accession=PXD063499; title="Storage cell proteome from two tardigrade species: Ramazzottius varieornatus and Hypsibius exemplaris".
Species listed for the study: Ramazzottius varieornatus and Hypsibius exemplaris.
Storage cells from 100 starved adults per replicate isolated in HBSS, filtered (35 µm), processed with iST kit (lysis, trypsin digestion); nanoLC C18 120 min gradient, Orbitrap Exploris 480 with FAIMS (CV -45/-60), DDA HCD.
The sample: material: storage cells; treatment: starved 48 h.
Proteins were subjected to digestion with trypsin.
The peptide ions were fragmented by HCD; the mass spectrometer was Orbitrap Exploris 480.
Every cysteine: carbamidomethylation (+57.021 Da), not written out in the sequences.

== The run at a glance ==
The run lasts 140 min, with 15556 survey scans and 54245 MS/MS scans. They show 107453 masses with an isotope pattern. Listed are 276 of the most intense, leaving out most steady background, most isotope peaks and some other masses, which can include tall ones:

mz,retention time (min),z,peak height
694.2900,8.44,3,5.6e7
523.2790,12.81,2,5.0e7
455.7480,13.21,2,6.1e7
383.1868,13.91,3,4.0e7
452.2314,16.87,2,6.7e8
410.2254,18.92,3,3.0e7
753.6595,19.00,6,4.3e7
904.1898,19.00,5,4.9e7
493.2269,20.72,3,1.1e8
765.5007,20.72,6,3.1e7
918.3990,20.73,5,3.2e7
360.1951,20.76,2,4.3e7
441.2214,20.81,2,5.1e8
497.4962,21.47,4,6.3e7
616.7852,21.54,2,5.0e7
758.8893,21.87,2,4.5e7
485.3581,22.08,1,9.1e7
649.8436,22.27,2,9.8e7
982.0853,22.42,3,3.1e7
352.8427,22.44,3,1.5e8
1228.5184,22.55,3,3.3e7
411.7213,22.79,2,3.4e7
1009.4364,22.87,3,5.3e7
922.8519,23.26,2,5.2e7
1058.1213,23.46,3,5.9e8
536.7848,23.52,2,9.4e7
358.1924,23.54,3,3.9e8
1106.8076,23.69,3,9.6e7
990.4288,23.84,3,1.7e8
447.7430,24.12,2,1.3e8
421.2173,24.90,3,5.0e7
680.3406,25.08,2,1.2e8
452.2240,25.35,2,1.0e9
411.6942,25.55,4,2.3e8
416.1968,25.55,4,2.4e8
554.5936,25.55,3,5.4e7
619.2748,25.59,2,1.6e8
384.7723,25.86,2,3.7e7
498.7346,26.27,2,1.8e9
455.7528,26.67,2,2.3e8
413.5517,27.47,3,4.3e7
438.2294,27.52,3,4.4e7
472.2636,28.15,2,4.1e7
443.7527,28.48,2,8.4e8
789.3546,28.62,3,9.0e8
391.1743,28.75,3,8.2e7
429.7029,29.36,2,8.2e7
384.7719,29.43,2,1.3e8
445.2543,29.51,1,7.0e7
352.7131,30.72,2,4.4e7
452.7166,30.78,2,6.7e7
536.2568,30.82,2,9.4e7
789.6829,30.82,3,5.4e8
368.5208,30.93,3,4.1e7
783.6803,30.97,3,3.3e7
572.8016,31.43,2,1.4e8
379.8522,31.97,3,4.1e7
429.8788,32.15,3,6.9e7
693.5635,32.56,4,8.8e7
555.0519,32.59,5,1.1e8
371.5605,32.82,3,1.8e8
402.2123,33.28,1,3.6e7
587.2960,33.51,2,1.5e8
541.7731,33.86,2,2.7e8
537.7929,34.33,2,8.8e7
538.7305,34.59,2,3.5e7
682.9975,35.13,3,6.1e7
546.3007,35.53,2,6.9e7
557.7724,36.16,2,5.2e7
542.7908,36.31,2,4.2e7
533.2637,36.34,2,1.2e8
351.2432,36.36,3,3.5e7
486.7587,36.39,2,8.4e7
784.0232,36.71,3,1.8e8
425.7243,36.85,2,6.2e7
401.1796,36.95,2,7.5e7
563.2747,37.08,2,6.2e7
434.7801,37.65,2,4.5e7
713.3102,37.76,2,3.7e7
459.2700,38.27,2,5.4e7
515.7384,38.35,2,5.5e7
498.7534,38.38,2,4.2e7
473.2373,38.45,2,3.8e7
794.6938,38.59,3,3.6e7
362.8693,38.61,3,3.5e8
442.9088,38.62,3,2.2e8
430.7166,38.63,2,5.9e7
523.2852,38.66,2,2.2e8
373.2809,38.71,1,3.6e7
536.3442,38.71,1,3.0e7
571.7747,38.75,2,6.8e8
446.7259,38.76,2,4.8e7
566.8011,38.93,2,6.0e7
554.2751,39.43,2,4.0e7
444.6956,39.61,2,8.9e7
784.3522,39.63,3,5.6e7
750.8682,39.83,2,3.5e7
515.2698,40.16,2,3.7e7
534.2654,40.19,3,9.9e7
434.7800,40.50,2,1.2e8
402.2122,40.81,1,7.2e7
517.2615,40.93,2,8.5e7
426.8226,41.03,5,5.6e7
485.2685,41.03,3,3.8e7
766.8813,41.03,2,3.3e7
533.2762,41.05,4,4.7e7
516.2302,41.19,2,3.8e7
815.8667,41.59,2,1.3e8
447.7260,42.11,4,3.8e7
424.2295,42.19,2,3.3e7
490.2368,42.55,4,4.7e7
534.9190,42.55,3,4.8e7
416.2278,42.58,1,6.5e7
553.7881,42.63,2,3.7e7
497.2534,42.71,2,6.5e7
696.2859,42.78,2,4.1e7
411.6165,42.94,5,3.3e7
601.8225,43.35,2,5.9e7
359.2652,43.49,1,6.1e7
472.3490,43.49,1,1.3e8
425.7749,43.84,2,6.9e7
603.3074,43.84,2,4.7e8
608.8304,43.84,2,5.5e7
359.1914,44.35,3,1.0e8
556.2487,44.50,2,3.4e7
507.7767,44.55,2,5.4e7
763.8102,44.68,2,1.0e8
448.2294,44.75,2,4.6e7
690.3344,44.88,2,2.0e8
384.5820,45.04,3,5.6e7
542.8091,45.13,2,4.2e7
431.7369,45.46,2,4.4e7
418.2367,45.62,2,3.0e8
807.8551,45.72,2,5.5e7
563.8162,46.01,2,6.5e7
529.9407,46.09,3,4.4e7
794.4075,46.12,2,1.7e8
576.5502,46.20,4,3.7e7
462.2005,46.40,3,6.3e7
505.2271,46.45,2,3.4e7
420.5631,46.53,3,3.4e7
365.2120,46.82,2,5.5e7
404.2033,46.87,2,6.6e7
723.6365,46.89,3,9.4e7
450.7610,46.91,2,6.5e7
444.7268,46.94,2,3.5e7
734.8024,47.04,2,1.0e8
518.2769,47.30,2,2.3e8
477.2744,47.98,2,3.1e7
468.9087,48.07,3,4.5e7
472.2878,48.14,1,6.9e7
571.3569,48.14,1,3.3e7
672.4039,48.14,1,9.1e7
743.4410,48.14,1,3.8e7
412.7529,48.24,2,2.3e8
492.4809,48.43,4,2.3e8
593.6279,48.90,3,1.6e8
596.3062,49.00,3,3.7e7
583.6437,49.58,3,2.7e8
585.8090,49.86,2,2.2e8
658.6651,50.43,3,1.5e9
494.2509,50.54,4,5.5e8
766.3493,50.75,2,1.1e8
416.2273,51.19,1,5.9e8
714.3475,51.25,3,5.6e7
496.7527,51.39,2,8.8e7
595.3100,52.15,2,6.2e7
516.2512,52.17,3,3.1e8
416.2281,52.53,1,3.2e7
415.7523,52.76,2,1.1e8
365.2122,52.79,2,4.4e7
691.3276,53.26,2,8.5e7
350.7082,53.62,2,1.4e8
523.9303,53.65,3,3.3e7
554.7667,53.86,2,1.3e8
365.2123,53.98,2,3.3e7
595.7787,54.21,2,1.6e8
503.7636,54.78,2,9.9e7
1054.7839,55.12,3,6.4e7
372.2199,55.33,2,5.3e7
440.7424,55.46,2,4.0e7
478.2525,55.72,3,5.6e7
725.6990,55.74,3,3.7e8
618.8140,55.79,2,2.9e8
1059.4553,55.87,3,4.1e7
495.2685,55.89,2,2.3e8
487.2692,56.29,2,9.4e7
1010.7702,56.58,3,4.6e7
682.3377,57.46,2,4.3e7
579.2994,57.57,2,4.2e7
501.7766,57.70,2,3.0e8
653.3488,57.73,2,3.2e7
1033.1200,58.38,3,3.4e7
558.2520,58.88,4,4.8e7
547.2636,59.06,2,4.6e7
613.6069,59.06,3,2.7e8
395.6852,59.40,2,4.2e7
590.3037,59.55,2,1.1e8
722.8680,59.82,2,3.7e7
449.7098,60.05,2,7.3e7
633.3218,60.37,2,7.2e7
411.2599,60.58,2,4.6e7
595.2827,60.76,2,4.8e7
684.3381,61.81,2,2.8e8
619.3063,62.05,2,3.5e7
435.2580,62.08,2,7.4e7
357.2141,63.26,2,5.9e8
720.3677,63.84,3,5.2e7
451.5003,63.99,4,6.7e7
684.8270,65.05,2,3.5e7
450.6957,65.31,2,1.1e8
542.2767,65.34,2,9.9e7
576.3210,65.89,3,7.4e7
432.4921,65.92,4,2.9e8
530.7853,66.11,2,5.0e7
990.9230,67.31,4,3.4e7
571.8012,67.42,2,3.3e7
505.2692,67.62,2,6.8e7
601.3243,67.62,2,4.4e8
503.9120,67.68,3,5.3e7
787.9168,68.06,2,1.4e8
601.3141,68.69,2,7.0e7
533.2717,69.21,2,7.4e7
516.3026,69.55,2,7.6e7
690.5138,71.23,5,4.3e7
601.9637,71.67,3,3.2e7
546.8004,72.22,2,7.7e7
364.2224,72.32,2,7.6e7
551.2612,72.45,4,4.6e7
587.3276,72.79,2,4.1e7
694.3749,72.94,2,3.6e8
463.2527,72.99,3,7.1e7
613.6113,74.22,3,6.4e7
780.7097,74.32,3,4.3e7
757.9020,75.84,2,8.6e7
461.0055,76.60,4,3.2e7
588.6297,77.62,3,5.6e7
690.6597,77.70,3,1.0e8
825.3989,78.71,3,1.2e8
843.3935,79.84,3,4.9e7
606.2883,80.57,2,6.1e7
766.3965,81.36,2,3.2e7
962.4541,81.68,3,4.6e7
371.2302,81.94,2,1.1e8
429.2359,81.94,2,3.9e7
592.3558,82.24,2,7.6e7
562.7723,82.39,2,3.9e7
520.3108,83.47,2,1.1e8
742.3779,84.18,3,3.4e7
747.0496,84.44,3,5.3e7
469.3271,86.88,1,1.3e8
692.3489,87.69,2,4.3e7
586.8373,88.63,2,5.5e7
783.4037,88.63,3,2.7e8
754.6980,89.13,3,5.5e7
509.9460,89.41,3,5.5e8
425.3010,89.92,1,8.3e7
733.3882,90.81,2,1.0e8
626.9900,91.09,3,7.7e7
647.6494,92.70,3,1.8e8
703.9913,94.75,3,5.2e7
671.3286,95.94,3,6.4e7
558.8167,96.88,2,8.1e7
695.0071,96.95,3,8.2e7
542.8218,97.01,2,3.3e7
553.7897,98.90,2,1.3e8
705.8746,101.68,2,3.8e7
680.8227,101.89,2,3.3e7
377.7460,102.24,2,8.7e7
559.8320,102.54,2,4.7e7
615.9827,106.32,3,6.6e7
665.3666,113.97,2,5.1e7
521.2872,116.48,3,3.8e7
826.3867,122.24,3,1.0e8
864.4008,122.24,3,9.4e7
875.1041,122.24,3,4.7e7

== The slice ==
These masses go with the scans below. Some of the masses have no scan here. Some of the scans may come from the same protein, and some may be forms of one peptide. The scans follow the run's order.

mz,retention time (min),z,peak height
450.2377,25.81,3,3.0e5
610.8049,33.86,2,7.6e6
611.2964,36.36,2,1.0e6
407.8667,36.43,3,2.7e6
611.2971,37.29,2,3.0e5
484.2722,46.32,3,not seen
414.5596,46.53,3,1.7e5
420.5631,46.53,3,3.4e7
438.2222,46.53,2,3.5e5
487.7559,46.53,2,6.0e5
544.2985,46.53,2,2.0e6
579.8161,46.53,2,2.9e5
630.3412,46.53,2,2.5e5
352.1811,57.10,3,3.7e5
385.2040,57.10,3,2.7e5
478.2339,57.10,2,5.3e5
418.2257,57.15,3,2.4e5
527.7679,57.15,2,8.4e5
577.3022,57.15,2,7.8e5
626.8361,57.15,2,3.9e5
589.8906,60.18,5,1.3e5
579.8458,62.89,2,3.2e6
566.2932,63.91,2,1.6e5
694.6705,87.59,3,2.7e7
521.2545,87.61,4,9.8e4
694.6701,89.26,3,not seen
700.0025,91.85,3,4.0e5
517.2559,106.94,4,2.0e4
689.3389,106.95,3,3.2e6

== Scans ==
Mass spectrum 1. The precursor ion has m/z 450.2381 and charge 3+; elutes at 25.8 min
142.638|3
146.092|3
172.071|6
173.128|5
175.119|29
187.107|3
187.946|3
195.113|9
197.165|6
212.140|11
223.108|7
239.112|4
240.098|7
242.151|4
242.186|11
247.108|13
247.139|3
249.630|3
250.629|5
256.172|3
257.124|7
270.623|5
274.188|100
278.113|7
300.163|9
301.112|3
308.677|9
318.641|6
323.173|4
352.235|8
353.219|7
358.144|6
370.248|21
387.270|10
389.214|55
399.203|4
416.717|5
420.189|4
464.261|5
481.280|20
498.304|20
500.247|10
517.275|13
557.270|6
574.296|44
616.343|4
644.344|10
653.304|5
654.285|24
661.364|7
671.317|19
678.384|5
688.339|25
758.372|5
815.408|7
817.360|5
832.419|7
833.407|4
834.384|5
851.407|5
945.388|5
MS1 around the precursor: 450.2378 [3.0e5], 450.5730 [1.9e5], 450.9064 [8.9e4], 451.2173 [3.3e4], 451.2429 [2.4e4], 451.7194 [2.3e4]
Peak labels: 172.071 NG internal | 175.119 y1 | 195.113 y3++ | 242.151 LQ internal | 242.186 b2 | 250.629 y4-NH3++ | 257.124 QQ internal | 274.188 y2 | 278.113 YN internal | 301.112 GQD internal | 352.235 b3-H2O | 353.219 b3-NH3 | 370.248 b3 | 389.214 y3 | 416.717 b7++ | 420.189 QQY internal | 481.280 b4-NH3 | 498.304 b4 | 500.247 y4-NH3 | 517.275 y4 | 557.270 y5-NH3 | 574.296 y5 | 644.344 b5-NH3 | 661.364 b5 | 671.317 y6-NH3 | 688.339 y6 | 758.372 b6-NH3 | 815.408 b7-NH3 | 832.419 b7 | 834.384 y7-NH3 | 851.407 y7
Likeliest peptide: KLQQYNGQDVR (very strong, 99%)

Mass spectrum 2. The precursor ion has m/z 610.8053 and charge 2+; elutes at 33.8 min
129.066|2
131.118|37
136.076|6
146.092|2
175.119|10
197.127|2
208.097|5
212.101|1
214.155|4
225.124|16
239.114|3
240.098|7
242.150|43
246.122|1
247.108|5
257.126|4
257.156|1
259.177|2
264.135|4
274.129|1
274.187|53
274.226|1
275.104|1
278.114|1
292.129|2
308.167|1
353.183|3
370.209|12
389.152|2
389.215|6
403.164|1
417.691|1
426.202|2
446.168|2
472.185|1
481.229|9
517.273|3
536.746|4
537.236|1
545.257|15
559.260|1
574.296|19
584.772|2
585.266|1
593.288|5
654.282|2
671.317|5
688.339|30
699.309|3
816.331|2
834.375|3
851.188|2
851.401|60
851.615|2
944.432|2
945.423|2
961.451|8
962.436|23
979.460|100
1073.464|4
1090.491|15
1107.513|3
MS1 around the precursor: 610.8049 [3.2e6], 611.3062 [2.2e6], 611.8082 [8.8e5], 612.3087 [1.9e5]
Relative to scan 1, the neutral mass is about 128.10 Da lighter. Shared peaks include that scan's y1, y2, y3, y4, y5, y6 and y7. Shifted by that mass: that scan's b3 to 242.150 (b2 here), b4 to 370.209 (b3 here).
Peak labels: 136.076 Imm-Y | 175.119 y1 | 214.155 a2 | 225.124 b2-NH3 | 242.150 b2 | 257.126 QQ internal | 264.135 QY-CO internal | 274.187 y2 | 278.114 YN internal | 292.129 QY internal | 353.183 b3-NH3 | 370.209 b3 | 389.215 y3 | 417.691 y7-NH3++ | 426.202 y7++ | 481.229 y8-H2O++ | 517.273 y4 | 545.257 y9-H2O++ | 574.296 y5 | 671.317 y6-NH3 | 688.339 y6 | 834.375 y7-NH3 | 851.401 y7 | 961.451 y8-H2O | 962.436 y8-NH3 | 979.460 y8 | 1090.491 y9-NH3 | 1107.513 y9
Likeliest peptide: LQQYNGQDVR (very strong, 99%)

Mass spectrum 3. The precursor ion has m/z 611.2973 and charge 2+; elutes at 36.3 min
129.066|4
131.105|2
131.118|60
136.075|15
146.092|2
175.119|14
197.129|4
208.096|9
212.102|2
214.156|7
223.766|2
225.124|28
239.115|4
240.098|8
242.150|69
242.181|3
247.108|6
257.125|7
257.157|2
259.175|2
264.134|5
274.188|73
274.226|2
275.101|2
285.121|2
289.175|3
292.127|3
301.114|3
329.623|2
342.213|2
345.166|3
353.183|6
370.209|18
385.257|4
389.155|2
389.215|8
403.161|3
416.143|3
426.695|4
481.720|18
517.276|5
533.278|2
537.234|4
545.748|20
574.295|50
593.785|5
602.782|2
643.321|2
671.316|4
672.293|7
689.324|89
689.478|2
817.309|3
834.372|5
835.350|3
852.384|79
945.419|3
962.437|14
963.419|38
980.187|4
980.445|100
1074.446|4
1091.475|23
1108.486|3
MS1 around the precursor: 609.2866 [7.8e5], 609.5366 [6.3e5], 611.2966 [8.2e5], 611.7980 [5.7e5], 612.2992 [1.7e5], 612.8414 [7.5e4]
Against scan 2, the neutral mass is about 0.98 Da heavier. The peaks in common include that scan's b2, b3, y1, y2, y3, y4 and y5. Moved by the same mass, divided by the ion's charge: scan 2's y6 to 689.324, y7 to 852.384, y7++ to 426.695, y8 to 980.445.
Peak labels: 136.075 Imm-Y | 175.119 y1 | 214.156 a2 | 225.124 b2-NH3 | 242.150 b2 | 257.125 QQ internal | 264.134 QY-CO internal | 274.188 y2 | 292.127 QY internal | 301.114 N[+0.9840]GQ internal | 342.213 a3 | 345.166 y6++ | 353.183 b3-NH3 | 370.209 b3 | 389.215 y3 | 416.143 N[+0.9840]GQD internal | 426.695 y7++ | 481.720 y8-H2O++ | 517.276 y4 | 545.748 y9-H2O++ | 574.295 y5 | 602.782 parent-NH3++ | 671.316 y6-H2O | 672.293 y6-NH3 | 689.324 y6 | 834.372 y7-H2O | 852.384 y7 | 962.437 y8-H2O | 963.419 y8-NH3 | 980.445 y8 | 1091.475 y9-NH3
Likeliest peptide: LQQYN[+0.9840]GQDVR (very strong, 99%)

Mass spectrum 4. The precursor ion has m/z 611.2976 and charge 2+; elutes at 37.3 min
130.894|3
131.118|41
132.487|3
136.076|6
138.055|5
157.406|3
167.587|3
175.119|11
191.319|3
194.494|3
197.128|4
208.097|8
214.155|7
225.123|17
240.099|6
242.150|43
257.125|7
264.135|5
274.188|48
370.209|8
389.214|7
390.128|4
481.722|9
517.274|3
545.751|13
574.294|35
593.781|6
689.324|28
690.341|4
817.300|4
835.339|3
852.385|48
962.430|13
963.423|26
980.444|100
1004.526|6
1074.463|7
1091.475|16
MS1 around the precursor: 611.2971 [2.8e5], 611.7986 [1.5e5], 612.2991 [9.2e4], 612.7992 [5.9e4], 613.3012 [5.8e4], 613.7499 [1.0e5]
The same precursor as scan 3. Shared peaks include that scan's y1, y2, y3, y4, y5, y6, y7 and y8.
Peak labels: 136.076 Imm-Y | 175.119 y1 | 214.155 a2 | 225.123 b2-NH3 | 242.150 b2 | 257.125 QQ internal | 274.188 y2 | 370.209 b3 | 389.214 y3 | 481.722 y8-H2O++ | 517.274 y4 | 545.751 y9-H2O++ | 574.294 y5 | 689.324 y6 | 852.385 y7 | 962.430 y8-H2O | 963.423 y8-NH3 | 980.444 y8 | 1091.475 y9-NH3
Likeliest peptide: LQQYN[+0.9840]GQDVR (very strong, 99%)

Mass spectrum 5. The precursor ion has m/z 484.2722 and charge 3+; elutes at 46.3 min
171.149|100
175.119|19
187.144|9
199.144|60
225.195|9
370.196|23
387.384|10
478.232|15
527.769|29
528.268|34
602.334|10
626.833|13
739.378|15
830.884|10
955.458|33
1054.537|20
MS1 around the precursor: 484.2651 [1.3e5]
Peak labels: 171.149 a2 | 175.119 y1 | 199.144 b2 | 370.196 y6++ | 478.232 y8++ | 527.769 y9++ | 528.268 y9++ iso1 | 602.334 y5 | 626.833 y11++ | 739.378 y6 | 955.458 y8 | 1054.537 y9
Likeliest peptide: VVVVVSEHQDIAR (very strong, 99%)

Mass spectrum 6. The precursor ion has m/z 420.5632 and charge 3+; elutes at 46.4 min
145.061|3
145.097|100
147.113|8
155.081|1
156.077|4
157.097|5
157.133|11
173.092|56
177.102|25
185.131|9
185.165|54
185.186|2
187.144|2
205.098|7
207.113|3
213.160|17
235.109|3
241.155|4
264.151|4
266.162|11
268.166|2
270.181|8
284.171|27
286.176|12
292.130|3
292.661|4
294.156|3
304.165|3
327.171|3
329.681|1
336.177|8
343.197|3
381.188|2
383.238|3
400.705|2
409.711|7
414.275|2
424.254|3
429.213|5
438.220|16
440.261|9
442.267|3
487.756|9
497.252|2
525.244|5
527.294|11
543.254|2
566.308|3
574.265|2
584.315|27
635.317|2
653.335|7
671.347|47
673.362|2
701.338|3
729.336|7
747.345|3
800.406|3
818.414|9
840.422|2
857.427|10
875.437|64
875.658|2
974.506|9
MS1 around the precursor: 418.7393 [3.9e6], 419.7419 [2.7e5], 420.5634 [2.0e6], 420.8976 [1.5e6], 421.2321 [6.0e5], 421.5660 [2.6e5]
Peak labels: 145.061 SG internal | 145.097 a2 | 147.113 y1 | 155.081 b2-H2O | 157.097 VG internal | 173.092 b2 | 177.102 GF-CO internal | 185.165 LV-CO internal | 205.098 GF internal | 207.113 FS-CO internal | 213.160 LV internal | 235.109 FS internal | 264.151 y5++ | 266.162 y2-H2O | 268.166 b3-H2O | 270.181 LVG internal | 284.171 y2 | 286.176 b3 | 292.130 GFS internal | 292.661 y6++ | 294.156 GVH internal | 304.165 VGF internal | 327.171 y7-H2O++ | 336.177 y7++ | 381.188 SGVH internal | 383.238 y3 | 400.705 y8-H2O++ | 409.711 y8++ | 424.254 b5-H2O | 429.213 y9-H2O++ | 438.220 y9++ | 440.261 y4 | 442.267 b5 | 487.756 y10++ | 527.294 y5 | 566.308 y6-H2O | 584.315 y6 | 653.335 y7-H2O | 671.347 y7 | 800.406 y8-H2O | 818.414 y8 | 857.427 y9-H2O | 875.437 y9 | 974.506 y10
Likeliest peptide: TALVGFSGSGVHK (very strong, 99%)

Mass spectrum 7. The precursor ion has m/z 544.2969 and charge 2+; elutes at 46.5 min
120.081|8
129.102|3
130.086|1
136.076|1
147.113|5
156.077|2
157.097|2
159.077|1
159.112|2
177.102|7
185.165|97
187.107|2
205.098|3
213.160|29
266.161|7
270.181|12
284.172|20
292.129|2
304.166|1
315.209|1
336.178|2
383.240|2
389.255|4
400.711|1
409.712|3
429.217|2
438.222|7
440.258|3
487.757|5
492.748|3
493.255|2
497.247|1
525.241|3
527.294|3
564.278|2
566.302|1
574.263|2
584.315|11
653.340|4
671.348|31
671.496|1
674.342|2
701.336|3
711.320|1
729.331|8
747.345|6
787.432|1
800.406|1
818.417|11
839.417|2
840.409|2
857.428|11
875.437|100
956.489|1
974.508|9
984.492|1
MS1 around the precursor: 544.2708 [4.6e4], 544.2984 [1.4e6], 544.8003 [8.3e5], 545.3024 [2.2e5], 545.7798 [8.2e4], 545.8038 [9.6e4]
Compared with scan 6, the neutral mass is about 172.09 Da lighter. The two peak together, so the shorter may have broken off the longer in the ion source. Shared peaks include scan 6's y7, y7++, y8, y8++, y9, y9++, y10 and y10++. Moved by the same mass: scan 6's b5 to 270.181 (b3 here).
Peak labels: 120.081 Imm-F | 129.102 y1-H2O | 130.086 y1-NH3 | 147.113 y1 | 157.097 VG internal | 177.102 GF-CO internal | 185.165 a2 | 205.098 GF internal | 213.160 b2 | 266.161 y2-H2O | 270.181 b3 | 284.172 y2 | 292.129 GFS internal | 304.166 VGF internal | 336.178 y7++ | 383.240 y3 | 400.711 y8-H2O++ | 409.712 y8++ | 429.217 y9-H2O++ | 438.222 y9++ | 440.258 y4 | 487.757 y10++ | 527.294 y5 | 566.302 y6-H2O | 584.315 y6 | 653.340 y7-H2O | 671.348 y7 | 800.406 y8-H2O | 818.417 y8 | 857.428 y9-H2O | 875.437 y9 | 956.489 y10-H2O | 974.508 y10
Likeliest peptide: LVGFSGSGVHK (very strong, 99%)

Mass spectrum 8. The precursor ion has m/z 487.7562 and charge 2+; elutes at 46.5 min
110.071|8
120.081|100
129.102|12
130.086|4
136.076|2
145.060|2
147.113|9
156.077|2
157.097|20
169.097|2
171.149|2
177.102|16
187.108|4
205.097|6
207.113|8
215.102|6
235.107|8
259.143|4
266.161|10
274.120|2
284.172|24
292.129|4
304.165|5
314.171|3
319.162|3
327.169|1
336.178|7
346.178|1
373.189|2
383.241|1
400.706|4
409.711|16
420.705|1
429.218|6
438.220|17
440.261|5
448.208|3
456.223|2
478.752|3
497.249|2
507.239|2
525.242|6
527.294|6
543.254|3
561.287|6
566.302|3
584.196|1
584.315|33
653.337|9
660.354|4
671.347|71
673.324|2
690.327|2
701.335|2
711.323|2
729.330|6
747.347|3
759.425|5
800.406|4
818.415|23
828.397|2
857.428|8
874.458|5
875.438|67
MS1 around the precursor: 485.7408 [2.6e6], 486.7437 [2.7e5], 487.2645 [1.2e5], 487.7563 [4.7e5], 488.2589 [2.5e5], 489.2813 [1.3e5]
Against scan 7, the neutral mass is about 113.08 Da lighter. The two peak together, so the shorter may have broken off the longer in the ion source. Shared peaks include scan 7's y5, y6, y7, y7++, y8, y8++, y9 and y9++. Shifted by that mass: that scan's b3 to 157.097 (b2 here).
Peak labels: 110.071 Imm-H | 120.081 Imm-F | 129.102 a2 | 130.086 y1-NH3 | 145.060 SG internal | 147.113 y1 | 157.097 b2 | 177.102 GF-CO internal | 205.097 GF internal | 207.113 FS-CO internal | 235.107 FS internal | 266.161 y2-H2O | 274.120 GFS-H2O internal | 284.172 y2 | 292.129 GFS internal | 304.165 b3 | 327.169 y7-H2O++ | 336.178 y7++ | 373.189 b4-H2O | 383.241 y3 | 400.706 y8-H2O++ | 409.711 y8++ | 429.218 y9-H2O++ | 438.220 y9++ | 440.261 y4 | 478.752 parent-H2O++ | 527.294 y5 | 566.302 y6-H2O | 584.315 y6 | 653.337 y7-H2O | 671.347 y7 | 673.324 b8-H2O | 800.406 y8-H2O | 818.415 y8 | 828.397 b9 | 857.428 y9-H2O | 875.438 y9
Likeliest peptide: VGFSGSGVHK (very strong, 99%)

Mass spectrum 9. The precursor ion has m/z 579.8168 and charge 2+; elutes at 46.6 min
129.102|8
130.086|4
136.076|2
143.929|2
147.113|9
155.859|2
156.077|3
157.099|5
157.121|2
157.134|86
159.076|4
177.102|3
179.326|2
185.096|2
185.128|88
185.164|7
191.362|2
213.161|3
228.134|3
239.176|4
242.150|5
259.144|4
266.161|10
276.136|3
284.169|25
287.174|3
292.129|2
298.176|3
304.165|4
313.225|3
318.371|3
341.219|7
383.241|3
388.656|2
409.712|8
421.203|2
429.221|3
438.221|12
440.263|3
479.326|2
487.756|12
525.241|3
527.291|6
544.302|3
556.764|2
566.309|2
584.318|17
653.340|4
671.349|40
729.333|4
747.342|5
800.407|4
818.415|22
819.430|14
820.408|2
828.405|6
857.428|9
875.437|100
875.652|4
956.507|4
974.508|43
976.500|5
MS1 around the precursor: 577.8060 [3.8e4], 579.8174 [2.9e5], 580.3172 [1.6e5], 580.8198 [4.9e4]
Relative to scan 7, the neutral mass is about 71.04 Da heavier. The two peak together, so the shorter may have broken off the longer in the ion source. The peaks in common include scan 7's y6, y7, y8, y8++, y9, y9++, y10 and y10++. Shifted by that mass: that scan's b3 to 341.219 (b4 here).
Peak labels: 129.102 y1-H2O | 130.086 y1-NH3 | 147.113 y1 | 157.099 VG internal | 157.134 a2 | 185.128 b2 | 185.164 LV-CO internal | 213.161 LV internal | 266.161 y2-H2O | 284.169 y2 | 292.129 GFS internal | 304.165 VGF internal | 313.225 a4 | 341.219 b4 | 383.241 y3 | 409.712 y8++ | 429.221 y9-H2O++ | 438.221 y9++ | 440.263 y4 | 487.756 y10++ | 527.291 y5 | 544.302 y11++ | 566.309 y6-H2O | 584.318 y6 | 653.340 y7-H2O | 671.349 y7 | 800.407 y8-H2O | 818.415 y8 | 857.428 y9-H2O | 875.437 y9 | 974.508 y10
Likeliest peptide: ALVGFSGSGVHK (very strong, 99%)

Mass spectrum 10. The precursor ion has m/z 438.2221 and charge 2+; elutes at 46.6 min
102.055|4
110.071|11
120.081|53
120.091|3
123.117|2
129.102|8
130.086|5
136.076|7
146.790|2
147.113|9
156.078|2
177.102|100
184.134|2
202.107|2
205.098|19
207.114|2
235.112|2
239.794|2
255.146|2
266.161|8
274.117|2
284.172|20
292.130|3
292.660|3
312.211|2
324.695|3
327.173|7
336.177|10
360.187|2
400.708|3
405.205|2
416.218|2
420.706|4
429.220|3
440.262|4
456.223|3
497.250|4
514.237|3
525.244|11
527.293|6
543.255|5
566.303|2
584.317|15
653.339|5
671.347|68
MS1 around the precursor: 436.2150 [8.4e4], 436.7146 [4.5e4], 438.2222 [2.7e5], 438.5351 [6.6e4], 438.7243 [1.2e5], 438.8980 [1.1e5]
Against scan 8, the neutral mass is about 99.07 Da lighter. The two peak together, so the shorter may have broken off the longer in the ion source. The peaks in common include scan 8's y1, y2, y4, y5, y6, y7 and y7++. Shifted by that mass: scan 8's b3 to 205.098 (b2 here).
Peak labels: 110.071 Imm-H | 120.081 Imm-F | 129.102 y1-H2O | 130.086 y1-NH3 | 147.113 y1 | 177.102 a2 | 205.098 b2 | 255.146 y5-H2O++ | 266.161 y2-H2O | 274.117 b3-H2O | 284.172 y2 | 292.130 b3 | 292.660 y6++ | 327.173 y7-H2O++ | 336.177 y7++ | 400.708 y8-H2O++ | 429.220 parent-H2O++ | 440.262 y4 | 527.293 y5 | 566.303 y6-H2O | 584.317 y6 | 653.339 y7-H2O | 671.347 y7
Likeliest peptide: GFSGSGVHK (very strong, 99%)

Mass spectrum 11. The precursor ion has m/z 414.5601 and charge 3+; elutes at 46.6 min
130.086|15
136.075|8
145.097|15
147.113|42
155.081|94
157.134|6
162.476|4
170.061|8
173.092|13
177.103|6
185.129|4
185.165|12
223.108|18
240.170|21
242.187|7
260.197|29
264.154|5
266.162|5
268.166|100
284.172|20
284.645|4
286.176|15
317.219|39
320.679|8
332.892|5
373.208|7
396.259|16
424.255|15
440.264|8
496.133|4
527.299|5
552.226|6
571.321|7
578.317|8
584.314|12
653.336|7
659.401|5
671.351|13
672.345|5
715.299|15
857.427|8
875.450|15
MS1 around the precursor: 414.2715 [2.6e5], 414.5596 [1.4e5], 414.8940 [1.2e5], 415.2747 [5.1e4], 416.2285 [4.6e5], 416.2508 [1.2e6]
Peak labels: no ion series assigned
Likeliest peptide: no confident match

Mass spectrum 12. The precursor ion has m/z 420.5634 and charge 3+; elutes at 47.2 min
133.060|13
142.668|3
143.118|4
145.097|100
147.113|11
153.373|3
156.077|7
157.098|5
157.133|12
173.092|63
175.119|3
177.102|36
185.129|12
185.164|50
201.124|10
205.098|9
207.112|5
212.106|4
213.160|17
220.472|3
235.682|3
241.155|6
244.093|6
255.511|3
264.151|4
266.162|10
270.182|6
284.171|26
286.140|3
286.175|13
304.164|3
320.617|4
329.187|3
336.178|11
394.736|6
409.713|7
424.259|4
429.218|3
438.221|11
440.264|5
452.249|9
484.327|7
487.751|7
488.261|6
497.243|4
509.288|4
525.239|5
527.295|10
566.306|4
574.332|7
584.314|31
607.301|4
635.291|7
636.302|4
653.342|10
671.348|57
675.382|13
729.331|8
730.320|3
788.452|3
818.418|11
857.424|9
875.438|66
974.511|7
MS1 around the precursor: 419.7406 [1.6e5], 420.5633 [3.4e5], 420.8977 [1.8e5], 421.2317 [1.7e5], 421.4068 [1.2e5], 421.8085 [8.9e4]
Same precursor as scan 6. Shared peaks include scan 6's y7, y7++, y8, y8++, y9, y9++, y10 and y10++.
Peak labels: 145.097 a2 | 147.113 y1 | 157.098 VG internal | 157.133 AL-CO internal | 173.092 b2 | 177.102 GF-CO internal | 185.129 AL internal | 185.164 LV-CO internal | 205.098 GF internal | 213.160 LV internal | 264.151 y5++ | 266.162 y2-H2O | 270.182 LVG internal | 284.171 y2 | 286.175 b3 | 304.164 VGF internal | 336.178 y7++ | 409.713 y8++ | 424.259 b5-H2O | 429.218 y9-H2O++ | 438.221 y9++ | 440.264 y4 | 487.751 y10++ | 509.288 y5-H2O | 527.295 y5 | 566.306 y6-H2O | 584.314 y6 | 653.342 y7-H2O | 671.348 y7 | 818.418 y8 | 857.424 y9-H2O | 875.438 y9 | 974.511 y10
Likeliest peptide: TALVGFSGSGVHK (very strong, 99%)

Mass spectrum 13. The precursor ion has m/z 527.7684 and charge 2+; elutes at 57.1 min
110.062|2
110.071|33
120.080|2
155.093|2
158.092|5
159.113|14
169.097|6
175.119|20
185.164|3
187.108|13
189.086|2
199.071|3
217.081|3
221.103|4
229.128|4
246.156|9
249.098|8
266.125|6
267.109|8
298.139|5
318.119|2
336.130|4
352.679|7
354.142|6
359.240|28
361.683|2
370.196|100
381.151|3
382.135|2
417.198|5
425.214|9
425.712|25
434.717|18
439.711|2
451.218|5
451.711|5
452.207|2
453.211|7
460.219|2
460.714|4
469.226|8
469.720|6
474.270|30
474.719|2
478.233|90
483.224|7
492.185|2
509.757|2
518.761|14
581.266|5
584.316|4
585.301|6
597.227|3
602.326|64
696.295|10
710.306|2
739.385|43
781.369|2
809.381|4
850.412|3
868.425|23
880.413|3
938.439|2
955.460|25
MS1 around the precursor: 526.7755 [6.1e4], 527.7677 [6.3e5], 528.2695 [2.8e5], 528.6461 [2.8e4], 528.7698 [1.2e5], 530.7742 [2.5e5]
Compared with scan 5, the neutral mass is about 396.27 Da lighter. Recurring here: that scan's y1, y5, y6, y6++, y8 and y8++.
Peak labels: 110.071 Imm-H | 158.092 y1-NH3 | 159.113 a2 | 169.097 b2-H2O | 175.119 y1 | 187.108 b2 | 189.086 SE-CO internal | 199.071 SE-H2O internal | 217.081 SE internal | 229.128 y2-NH3 | 246.156 y2 | 249.098 EH-H2O internal | 266.125 HQ internal | 267.109 EH internal | 298.139 b3-H2O | 336.130 SEH-H2O internal | 354.142 SEH internal | 359.240 y3 | 361.683 y6-NH3++ | 370.196 y6++ | 381.151 HQD internal | 425.214 a4 | 425.712 y7-H2O++ | 434.717 y7++ | 453.211 b4 | 469.226 y8-H2O++ | 469.720 y8-NH3++ | 474.270 y4 | 478.233 y8++ | 518.761 parent-H2O++ | 581.266 b5 | 584.316 y5-H2O | 585.301 y5-NH3 | 602.326 y5 | 696.295 b6 | 739.385 y6 | 809.381 b7 | 850.412 y7-H2O | 868.425 y7 | 880.413 b8 | 938.439 y8-NH3 | 955.460 y8
Likeliest peptide: VSEHQDIAR (very strong, 99%)

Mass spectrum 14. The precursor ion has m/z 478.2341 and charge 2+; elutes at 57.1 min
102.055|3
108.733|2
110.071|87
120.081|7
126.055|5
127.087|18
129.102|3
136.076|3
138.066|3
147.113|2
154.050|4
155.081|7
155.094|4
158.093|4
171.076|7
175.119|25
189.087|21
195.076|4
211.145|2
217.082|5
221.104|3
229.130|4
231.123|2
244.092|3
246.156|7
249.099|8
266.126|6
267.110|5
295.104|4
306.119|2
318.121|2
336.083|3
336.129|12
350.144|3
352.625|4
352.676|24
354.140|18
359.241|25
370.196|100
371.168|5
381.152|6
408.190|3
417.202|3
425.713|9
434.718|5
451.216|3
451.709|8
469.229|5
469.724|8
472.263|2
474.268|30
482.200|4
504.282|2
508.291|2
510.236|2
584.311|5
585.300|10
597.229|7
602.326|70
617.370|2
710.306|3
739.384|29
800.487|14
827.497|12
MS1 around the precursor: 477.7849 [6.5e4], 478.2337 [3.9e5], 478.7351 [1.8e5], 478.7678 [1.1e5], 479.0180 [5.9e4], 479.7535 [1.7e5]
Compared with scan 13, this peptide measures about 99.07 Da lighter. Recurring here: that scan's y1, y2, y3, y4, y5, y6, y6++ and y7++. Shifted by that mass: that scan's b4 to 354.140 (b3 here), b5 to 482.200 (b4 here), b6 to 597.229 (b5 here), b7 to 710.306 (b6 here).
Peak labels: 102.055 Imm-E | 110.071 Imm-H | 158.093 y1-NH3 | 175.119 y1 | 189.087 a2 | 217.082 b2 | 229.130 y2-NH3 | 244.092 QD internal | 246.156 y2 | 249.099 EH-H2O internal | 266.126 HQ internal | 267.110 EH internal | 336.129 b3-H2O | 354.140 b3 | 359.241 y3 | 370.196 y6++ | 381.152 HQD internal | 425.713 y7-H2O++ | 434.718 y7++ | 469.229 parent-H2O++ | 469.724 parent-NH3++ | 474.268 y4 | 482.200 b4 | 584.311 y5-H2O | 585.300 y5-NH3 | 597.229 b5 | 602.326 y5 | 710.306 b6 | 739.384 y6
Likeliest peptide: SEHQDIAR (very strong, 99%)

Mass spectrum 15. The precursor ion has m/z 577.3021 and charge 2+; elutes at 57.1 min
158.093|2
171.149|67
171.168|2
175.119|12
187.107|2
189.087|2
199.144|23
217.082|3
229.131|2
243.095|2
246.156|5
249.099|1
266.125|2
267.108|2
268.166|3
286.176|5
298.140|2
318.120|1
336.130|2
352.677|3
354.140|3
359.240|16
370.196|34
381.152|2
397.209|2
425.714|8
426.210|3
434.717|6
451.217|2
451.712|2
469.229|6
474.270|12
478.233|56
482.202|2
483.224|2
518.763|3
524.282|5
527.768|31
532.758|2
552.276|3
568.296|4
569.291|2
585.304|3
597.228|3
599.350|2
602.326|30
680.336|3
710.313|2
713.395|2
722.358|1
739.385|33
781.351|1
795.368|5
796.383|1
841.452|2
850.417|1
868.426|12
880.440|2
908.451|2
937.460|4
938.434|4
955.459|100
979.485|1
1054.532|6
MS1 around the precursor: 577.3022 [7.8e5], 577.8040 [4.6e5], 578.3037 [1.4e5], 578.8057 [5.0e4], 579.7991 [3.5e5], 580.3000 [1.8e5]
Compared with scan 13, the neutral mass is about 99.07 Da heavier. The two peak together, so the shorter may have broken off the longer in the ion source. Shared peaks include scan 13's y4, y5, y6, y6++, y7, y7++, y8 and y8++. Shifted by that mass: scan 13's b2 to 286.176 (b3 here), b4 to 552.276 (b5 here), b5 to 680.336 (b6 here), b6 to 795.368 (b7 here), b7 to 908.451 (b8 here).
Peak labels: 158.093 y1-NH3 | 171.149 a2 | 175.119 y1 | 187.107 VS internal | 189.087 SE-CO internal | 199.144 b2 | 217.082 SE internal | 229.131 y2-NH3 | 246.156 y2 | 249.099 EH-H2O internal | 266.125 HQ internal | 267.108 EH internal | 268.166 b3-H2O | 286.176 b3 | 336.130 SEH-H2O internal | 354.140 SEH internal | 359.240 y3 | 370.196 y6++ | 381.152 HQD internal | 397.209 b4-H2O | 425.714 y7-H2O++ | 434.717 y7++ | 469.229 y8-H2O++ | 474.270 y4 | 478.233 y8++ | 482.202 SEHQ internal | 518.763 y9-H2O++ | 524.282 a5 | 527.768 y9++ | 552.276 b5 | 568.296 parent-H2O++ | 585.304 y5-NH3 | 602.326 y5 | 680.336 b6 | 722.358 y6-NH3 | 739.385 y6 | 795.368 b7 | 850.417 y7-H2O | 868.426 y7 | 908.451 b8 | 938.434 y8-NH3 | 955.459 y8 | 979.485 b9 | 1054.532 y9
Likeliest peptide: VVSEHQDIAR (very strong, 99%)

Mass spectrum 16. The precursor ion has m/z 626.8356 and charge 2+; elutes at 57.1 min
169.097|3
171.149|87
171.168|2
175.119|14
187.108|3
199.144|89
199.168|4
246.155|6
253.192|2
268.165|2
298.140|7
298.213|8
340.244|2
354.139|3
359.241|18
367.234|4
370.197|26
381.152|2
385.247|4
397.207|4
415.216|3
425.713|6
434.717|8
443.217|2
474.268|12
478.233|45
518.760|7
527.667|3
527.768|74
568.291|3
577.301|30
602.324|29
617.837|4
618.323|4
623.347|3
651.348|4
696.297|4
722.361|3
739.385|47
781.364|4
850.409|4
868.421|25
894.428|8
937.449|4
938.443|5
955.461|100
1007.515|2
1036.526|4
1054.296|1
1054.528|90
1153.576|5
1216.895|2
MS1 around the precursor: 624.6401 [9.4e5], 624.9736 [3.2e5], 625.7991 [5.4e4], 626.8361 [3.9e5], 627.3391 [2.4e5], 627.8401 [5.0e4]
Against scan 15, the neutral mass is about 99.07 Da heavier. The two peak together, so the shorter may have broken off the longer in the ion source. Recurring here: that scan's y6, y6++, y7, y7++, y8, y8++, y9 and y9++. Moved by the same mass: that scan's b3 to 385.247 (b4 here), b5 to 651.348 (b6 here), b7 to 894.428 (b8 here), b8 to 1007.515 (b9 here).
Peak labels: 169.097 VS-H2O internal | 171.149 a2 | 175.119 y1 | 187.108 VS internal | 199.144 b2 | 246.155 y2 | 298.213 b3 | 354.139 SEH internal | 359.241 y3 | 367.234 b4-H2O | 370.197 y6++ | 381.152 HQD internal | 385.247 b4 | 415.216 VVSE internal | 425.713 y7-H2O++ | 434.717 y7++ | 474.268 y4 | 478.233 y8++ | 518.760 y9-H2O++ | 527.768 y9++ | 568.291 y10-H2O++ | 577.301 y10++ | 602.324 y5 | 617.837 parent-H2O++ | 618.323 parent-NH3++ | 623.347 a6 | 651.348 b6 | 722.361 y6-NH3 | 739.385 y6 | 850.409 y7-H2O | 868.421 y7 | 894.428 b8 | 937.449 y8-H2O | 955.461 y8 | 1007.515 b9 | 1036.526 y9-H2O | 1054.528 y9
Likeliest peptide: VVVSEHQDIAR (very strong, 99%)

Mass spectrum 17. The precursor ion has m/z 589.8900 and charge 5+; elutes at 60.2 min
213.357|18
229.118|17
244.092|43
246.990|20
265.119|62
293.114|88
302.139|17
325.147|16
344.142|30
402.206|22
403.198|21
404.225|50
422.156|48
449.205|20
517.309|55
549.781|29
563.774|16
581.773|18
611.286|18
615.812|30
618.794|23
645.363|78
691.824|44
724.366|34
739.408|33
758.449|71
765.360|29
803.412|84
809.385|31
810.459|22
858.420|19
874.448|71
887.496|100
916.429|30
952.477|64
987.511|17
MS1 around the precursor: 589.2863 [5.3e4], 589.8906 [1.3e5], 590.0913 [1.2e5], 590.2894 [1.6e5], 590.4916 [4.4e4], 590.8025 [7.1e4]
Peak labels: 402.206 y7++ | 449.205 FSVD internal | 549.781 y10-NH3++ | 615.812 y11++ | 691.824 b12++ | 739.408 y7-CH4SO | 765.360 b13++ | 803.412 y7 | 858.420 b15++ | 874.448 y8 | 987.511 y9
Likeliest peptide: TGHTHTTKNEQFFSVDQLASAM[+15.9949]HTLK (weak, 40%)

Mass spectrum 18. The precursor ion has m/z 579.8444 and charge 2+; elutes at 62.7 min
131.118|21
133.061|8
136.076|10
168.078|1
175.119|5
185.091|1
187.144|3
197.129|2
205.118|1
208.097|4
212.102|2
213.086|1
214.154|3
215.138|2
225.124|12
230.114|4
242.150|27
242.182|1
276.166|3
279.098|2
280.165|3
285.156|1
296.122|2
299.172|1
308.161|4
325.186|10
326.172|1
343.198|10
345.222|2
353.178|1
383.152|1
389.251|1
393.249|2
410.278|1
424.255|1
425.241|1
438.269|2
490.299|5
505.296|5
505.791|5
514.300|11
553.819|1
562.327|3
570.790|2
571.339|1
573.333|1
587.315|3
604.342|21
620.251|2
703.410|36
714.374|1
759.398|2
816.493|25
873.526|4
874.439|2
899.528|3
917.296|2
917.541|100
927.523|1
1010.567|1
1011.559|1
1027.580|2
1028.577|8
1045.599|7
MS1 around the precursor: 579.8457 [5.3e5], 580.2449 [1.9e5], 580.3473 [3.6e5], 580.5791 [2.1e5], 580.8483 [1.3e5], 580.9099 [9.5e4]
Peak labels: 175.119 y1 | 187.144 TI-CO internal | 197.129 TI-H2O internal | 212.102 QT-H2O internal | 214.154 a2 | 215.138 TI internal | 225.124 b2-NH3 | 230.114 QT internal | 242.150 b2 | 276.166 y2 | 325.186 b3-H2O | 326.172 b3-NH3 | 343.198 b3 | 389.251 y3 | 438.269 b4-H2O | 490.299 y4 | 514.300 y9-H2O++ | 587.315 y5-NH3 | 604.342 y5 | 703.410 y6 | 816.493 y7 | 899.528 y8-H2O | 917.541 y8 | 1027.580 y9-H2O | 1028.577 y9-NH3 | 1045.599 y9
Likeliest peptide: IQTIVNTITR (very strong, 99%)

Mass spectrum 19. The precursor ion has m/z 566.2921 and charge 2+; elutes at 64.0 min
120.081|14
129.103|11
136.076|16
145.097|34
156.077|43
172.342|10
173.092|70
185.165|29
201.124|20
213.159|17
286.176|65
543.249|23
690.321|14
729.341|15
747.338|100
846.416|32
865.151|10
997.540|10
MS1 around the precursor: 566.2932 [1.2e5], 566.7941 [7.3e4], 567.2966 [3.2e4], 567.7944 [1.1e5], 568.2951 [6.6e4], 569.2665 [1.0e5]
Against scan 6, this peptide measures about 128.10 Da lighter. Recurring here: scan 6's b2 and b3. Moved by the same mass: scan 6's y2 to 156.077 (y1 here), y7 to 543.249 (y6 here), y8 to 690.321 (y7 here), y9 to 747.338 (y8 here), y10 to 846.416 (y9 here).
Peak labels: 120.081 Imm-F | 145.097 a2 | 156.077 y1 | 173.092 b2 | 185.165 LV-CO internal | 213.159 LV internal | 286.176 b3 | 543.249 y6 | 690.321 y7 | 747.338 y8 | 846.416 y9
Likeliest peptide: TALVGFSGSGVH (very strong, 99%)

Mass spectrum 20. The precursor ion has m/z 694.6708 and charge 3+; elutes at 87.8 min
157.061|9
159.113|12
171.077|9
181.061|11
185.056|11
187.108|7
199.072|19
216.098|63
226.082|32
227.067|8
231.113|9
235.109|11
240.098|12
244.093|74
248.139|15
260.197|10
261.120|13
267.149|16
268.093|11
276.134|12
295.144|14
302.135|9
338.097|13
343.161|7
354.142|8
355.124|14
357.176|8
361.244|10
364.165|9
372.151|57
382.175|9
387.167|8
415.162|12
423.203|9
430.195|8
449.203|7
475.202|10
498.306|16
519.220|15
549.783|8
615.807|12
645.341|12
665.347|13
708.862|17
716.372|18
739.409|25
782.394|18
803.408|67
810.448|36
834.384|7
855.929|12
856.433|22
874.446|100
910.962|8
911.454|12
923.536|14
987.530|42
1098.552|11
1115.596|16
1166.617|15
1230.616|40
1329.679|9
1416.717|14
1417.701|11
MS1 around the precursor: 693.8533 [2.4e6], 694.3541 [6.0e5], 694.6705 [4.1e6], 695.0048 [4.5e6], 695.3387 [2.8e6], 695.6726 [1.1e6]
Peak labels: 159.113 SV-CO internal | 187.108 SV internal | 216.098 a2 | 226.082 b2-H2O | 227.067 b2-NH3 | 235.109 FS internal | 244.093 b2 | 248.139 QF-CO internal | 260.197 y2 | 267.149 FF-CO internal | 276.134 QF internal | 295.144 FF internal | 302.135 SVD internal | 343.161 VDQ internal | 354.142 b3-H2O | 355.124 b3-NH3 | 357.176 DQL internal | 361.244 y3 | 364.165 FFS-H2O internal | 372.151 b3 | 382.175 FFS internal | 423.203 QFF internal | 430.195 SVDQ internal | 449.203 FSVD internal | 498.306 y4 | 519.220 b4 | 549.783 y10-NH3++ | 615.807 y11++ | 645.341 y5 | 665.347 y12++ | 708.862 y13++ | 716.372 y6 | 739.409 y7-CH4SO | 782.394 y14++ | 803.408 y7 | 810.448 y8-CH4SO | 834.384 b7-H2O | 855.929 y15++ | 856.433 y8-H2O | 874.446 y8 | 910.962 y16-H2O++ | 911.454 y16-NH3++ | 923.536 y9-CH4SO | 987.530 y9 | 1098.552 y10-NH3 | 1115.596 y10 | 1166.617 y11-CH4SO | 1230.616 y11 | 1329.679 y12 | 1416.717 y13
Likeliest peptide: NEQFFSVDQLASAM[+15.9949]HTLK (very strong, 99%)

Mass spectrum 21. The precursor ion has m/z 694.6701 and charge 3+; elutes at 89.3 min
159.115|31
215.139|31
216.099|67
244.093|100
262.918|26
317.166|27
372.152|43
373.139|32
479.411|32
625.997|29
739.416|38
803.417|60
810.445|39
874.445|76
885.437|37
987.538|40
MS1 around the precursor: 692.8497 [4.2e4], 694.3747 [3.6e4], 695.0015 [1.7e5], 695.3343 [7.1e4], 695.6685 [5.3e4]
Same precursor as scan 20. The peaks in common include scan 20's b2, b3, y7, y8 and y9.
Peak labels: 215.139 TL internal | 216.099 a2 | 244.093 b2 | 372.152 b3 | 803.417 y7 | 810.445 y8-CH4SO | 874.445 y8 | 987.538 y9
Likeliest peptide: NEQFFSVDQLASAM[+15.9949]HTLK (strong, 90%)

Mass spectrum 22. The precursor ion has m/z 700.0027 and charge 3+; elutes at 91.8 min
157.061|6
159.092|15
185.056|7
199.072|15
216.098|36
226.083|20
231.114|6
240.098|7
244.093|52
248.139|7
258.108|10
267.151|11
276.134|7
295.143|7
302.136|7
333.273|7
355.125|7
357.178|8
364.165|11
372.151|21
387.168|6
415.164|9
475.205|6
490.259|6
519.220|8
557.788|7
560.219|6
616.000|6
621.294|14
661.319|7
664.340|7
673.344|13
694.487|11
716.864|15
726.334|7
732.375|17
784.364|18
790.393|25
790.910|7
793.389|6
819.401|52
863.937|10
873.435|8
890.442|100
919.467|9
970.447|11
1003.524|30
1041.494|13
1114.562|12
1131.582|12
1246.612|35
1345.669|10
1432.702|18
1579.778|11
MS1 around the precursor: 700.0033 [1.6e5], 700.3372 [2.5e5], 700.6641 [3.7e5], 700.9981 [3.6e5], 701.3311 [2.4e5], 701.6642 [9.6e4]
Against scan 20, this peptide measures about 16.00 Da heavier. Shared peaks include scan 20's b2, b3 and b4. Shifted by that mass: that scan's y6 to 732.375, y7 to 819.401, y8 to 890.442, y9 to 1003.524, y10 to 1131.582.
Peak labels: 216.098 a2 | 226.083 b2-H2O | 240.098 EQ-H2O internal | 244.093 b2 | 248.139 QF-CO internal | 258.108 EQ internal | 267.151 FF-CO internal | 276.134 QF internal | 295.143 FF internal | 302.136 SVD internal | 355.125 b3-NH3 | 357.178 DQL internal | 372.151 b3 | 519.220 b4 | 557.788 y10-NH3++ | 664.340 y12-H2O++ | 673.344 y12++ | 716.864 y13++ | 732.375 y6 | 790.393 y14++ | 819.401 y7 | 863.937 y15++ | 890.442 y8 | 1003.524 y9 | 1114.562 y10-NH3 | 1131.582 y10 | 1246.612 y11 | 1345.669 y12 | 1432.702 y13 | 1579.778 y14
Likeliest peptide: NEQFFSVDQLASAM[+15.9949]H[+15.9949]TLK (moderate, 70%)

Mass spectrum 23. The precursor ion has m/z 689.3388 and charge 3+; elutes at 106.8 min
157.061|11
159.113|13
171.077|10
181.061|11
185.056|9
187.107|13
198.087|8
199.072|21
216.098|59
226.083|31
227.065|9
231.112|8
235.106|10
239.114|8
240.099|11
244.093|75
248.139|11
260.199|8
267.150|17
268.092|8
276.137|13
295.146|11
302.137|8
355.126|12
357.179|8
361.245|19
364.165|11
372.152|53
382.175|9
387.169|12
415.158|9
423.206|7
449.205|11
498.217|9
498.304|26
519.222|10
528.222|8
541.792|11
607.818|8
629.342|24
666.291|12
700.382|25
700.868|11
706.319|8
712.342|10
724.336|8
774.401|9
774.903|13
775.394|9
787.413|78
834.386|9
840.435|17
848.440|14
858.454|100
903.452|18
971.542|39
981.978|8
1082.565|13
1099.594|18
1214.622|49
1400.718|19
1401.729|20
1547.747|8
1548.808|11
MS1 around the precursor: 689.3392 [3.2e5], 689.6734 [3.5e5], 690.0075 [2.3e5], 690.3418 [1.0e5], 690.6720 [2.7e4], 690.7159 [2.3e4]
Against scan 21, this peptide measures about 15.99 Da lighter. Shared peaks include scan 21's b2 and b3. Shifted by that mass: that scan's y7 to 787.413, y8 to 858.454, y9 to 971.542.
Peak labels: 159.113 SV-CO internal | 187.107 SV internal | 216.098 a2 | 226.083 b2-H2O | 227.065 b2-NH3 | 235.106 FS internal | 239.114 HT internal | 244.093 b2 | 248.139 QF-CO internal | 260.199 y2 | 267.150 FF-CO internal | 276.137 QF internal | 295.146 FF internal | 302.137 SVD internal | 355.126 b3-NH3 | 357.179 DQL internal | 361.245 y3 | 364.165 FFS-H2O internal | 372.152 b3 | 382.175 FFS internal | 423.206 QFF internal | 449.205 FSVD internal | 498.304 y4 | 519.222 b4 | 541.792 y10-NH3++ | 607.818 y11++ | 629.342 y5 | 666.291 b5 | 700.382 y6 | 700.868 y13++ | 774.401 y14++ | 774.903 y14++ iso1 | 787.413 y7 | 834.386 b7-H2O | 840.435 y8-H2O | 858.454 y8 | 903.452 y16-NH3++ | 971.542 y9 | 1082.565 y10-NH3 | 1099.594 y10 | 1214.622 y11 | 1400.718 y13 | 1401.729 y13 iso1
Likeliest peptide: NEQFFSVDQLASAMHTLK (very strong, 99%)

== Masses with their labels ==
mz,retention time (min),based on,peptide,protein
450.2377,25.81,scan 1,KLQQYNGQDVR,Vitellogenin domain-containing protein (A0A1D1UL60)
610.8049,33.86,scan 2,LQQYNGQDVR,Vitellogenin domain-containing protein (A0A1D1UL60)
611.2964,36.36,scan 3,LQQYN[+0.9840]GQDVR,Vitellogenin domain-containing protein (A0A1D1UL60)
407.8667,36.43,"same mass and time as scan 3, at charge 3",LQQYN[+0.9840]GQDVR,Vitellogenin domain-containing protein (A0A1D1UL60)
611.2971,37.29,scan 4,LQQYN[+0.9840]GQDVR,Vitellogenin domain-containing protein (A0A1D1UL60)
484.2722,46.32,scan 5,VVVVVSEHQDIAR,Vitellogenin domain-containing protein (A0A1D1UL60)
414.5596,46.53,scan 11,unknown,-
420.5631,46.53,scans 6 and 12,TALVGFSGSGVHK,Vitellogenin domain-containing protein (A0A1D1UL60)
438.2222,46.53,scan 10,GFSGSGVHK,Vitellogenin domain-containing protein (A0A1D1UL60)
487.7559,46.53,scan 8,VGFSGSGVHK,Vitellogenin domain-containing protein (A0A1D1UL60)
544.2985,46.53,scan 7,LVGFSGSGVHK,Vitellogenin domain-containing protein (A0A1D1UL60)
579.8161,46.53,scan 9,ALVGFSGSGVHK,Vitellogenin domain-containing protein (A0A1D1UL60)
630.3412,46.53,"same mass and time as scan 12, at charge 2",TALVGFSGSGVHK,Vitellogenin domain-containing protein (A0A1D1UL60)
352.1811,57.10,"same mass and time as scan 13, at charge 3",VSEHQDIAR,Vitellogenin domain-containing protein (A0A1D1UL60)
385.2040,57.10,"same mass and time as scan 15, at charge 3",VVSEHQDIAR,Vitellogenin domain-containing protein (A0A1D1UL60)
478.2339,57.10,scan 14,SEHQDIAR,Vitellogenin domain-containing protein (A0A1D1UL60)
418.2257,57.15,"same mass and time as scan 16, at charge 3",VVVSEHQDIAR,Vitellogenin domain-containing protein (A0A1D1UL60)
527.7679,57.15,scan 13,VSEHQDIAR,Vitellogenin domain-containing protein (A0A1D1UL60)
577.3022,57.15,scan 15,VVSEHQDIAR,Vitellogenin domain-containing protein (A0A1D1UL60)
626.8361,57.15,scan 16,VVVSEHQDIAR,Vitellogenin domain-containing protein (A0A1D1UL60)
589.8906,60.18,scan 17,TGHTHTTKNEQFFSVDQLASAM[+15.9949]HTLK (only a guess),"Vitellogenin domain-containing protein (A0A1D1UL60), if the peptide is right"
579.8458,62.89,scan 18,IQTIVNTITR,Vitellogenin domain-containing protein (A0A1D1UL60)
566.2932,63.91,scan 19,TALVGFSGSGVH,Vitellogenin domain-containing protein (A0A1D1UL60)
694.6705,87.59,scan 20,NEQFFSVDQLASAM[+15.9949]HTLK,Vitellogenin domain-containing protein (A0A1D1UL60)
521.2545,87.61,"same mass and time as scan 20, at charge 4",NEQFFSVDQLASAM[+15.9949]HTLK,Vitellogenin domain-containing protein (A0A1D1UL60)
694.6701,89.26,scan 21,NEQFFSVDQLASAM[+15.9949]HTLK,Vitellogenin domain-containing protein (A0A1D1UL60)
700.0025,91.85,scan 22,NEQFFSVDQLASAM[+15.9949]H[+15.9949]TLK (uncertain),"Vitellogenin domain-containing protein (A0A1D1UL60), if the peptide is right"
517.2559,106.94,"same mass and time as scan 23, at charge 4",NEQFFSVDQLASAMHTLK,Vitellogenin domain-containing protein (A0A1D1UL60)
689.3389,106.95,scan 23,NEQFFSVDQLASAMHTLK,Vitellogenin domain-containing protein (A0A1D1UL60)

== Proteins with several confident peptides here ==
- Scans 1, 2, 3, 4, 5, 6, 7, 8, 9, 10, 12, 13, 14, 15, 16, 18, 19, 20, 21 and 23: 15 peptides of Vitellogenin domain-containing protein (RvY_01091-1, A0A1D1UL60). These scans cover residues 2973-2985, 2994-3027 and 3036-3053 of its 3233 residues. Scans 17 and 22 may belong here too.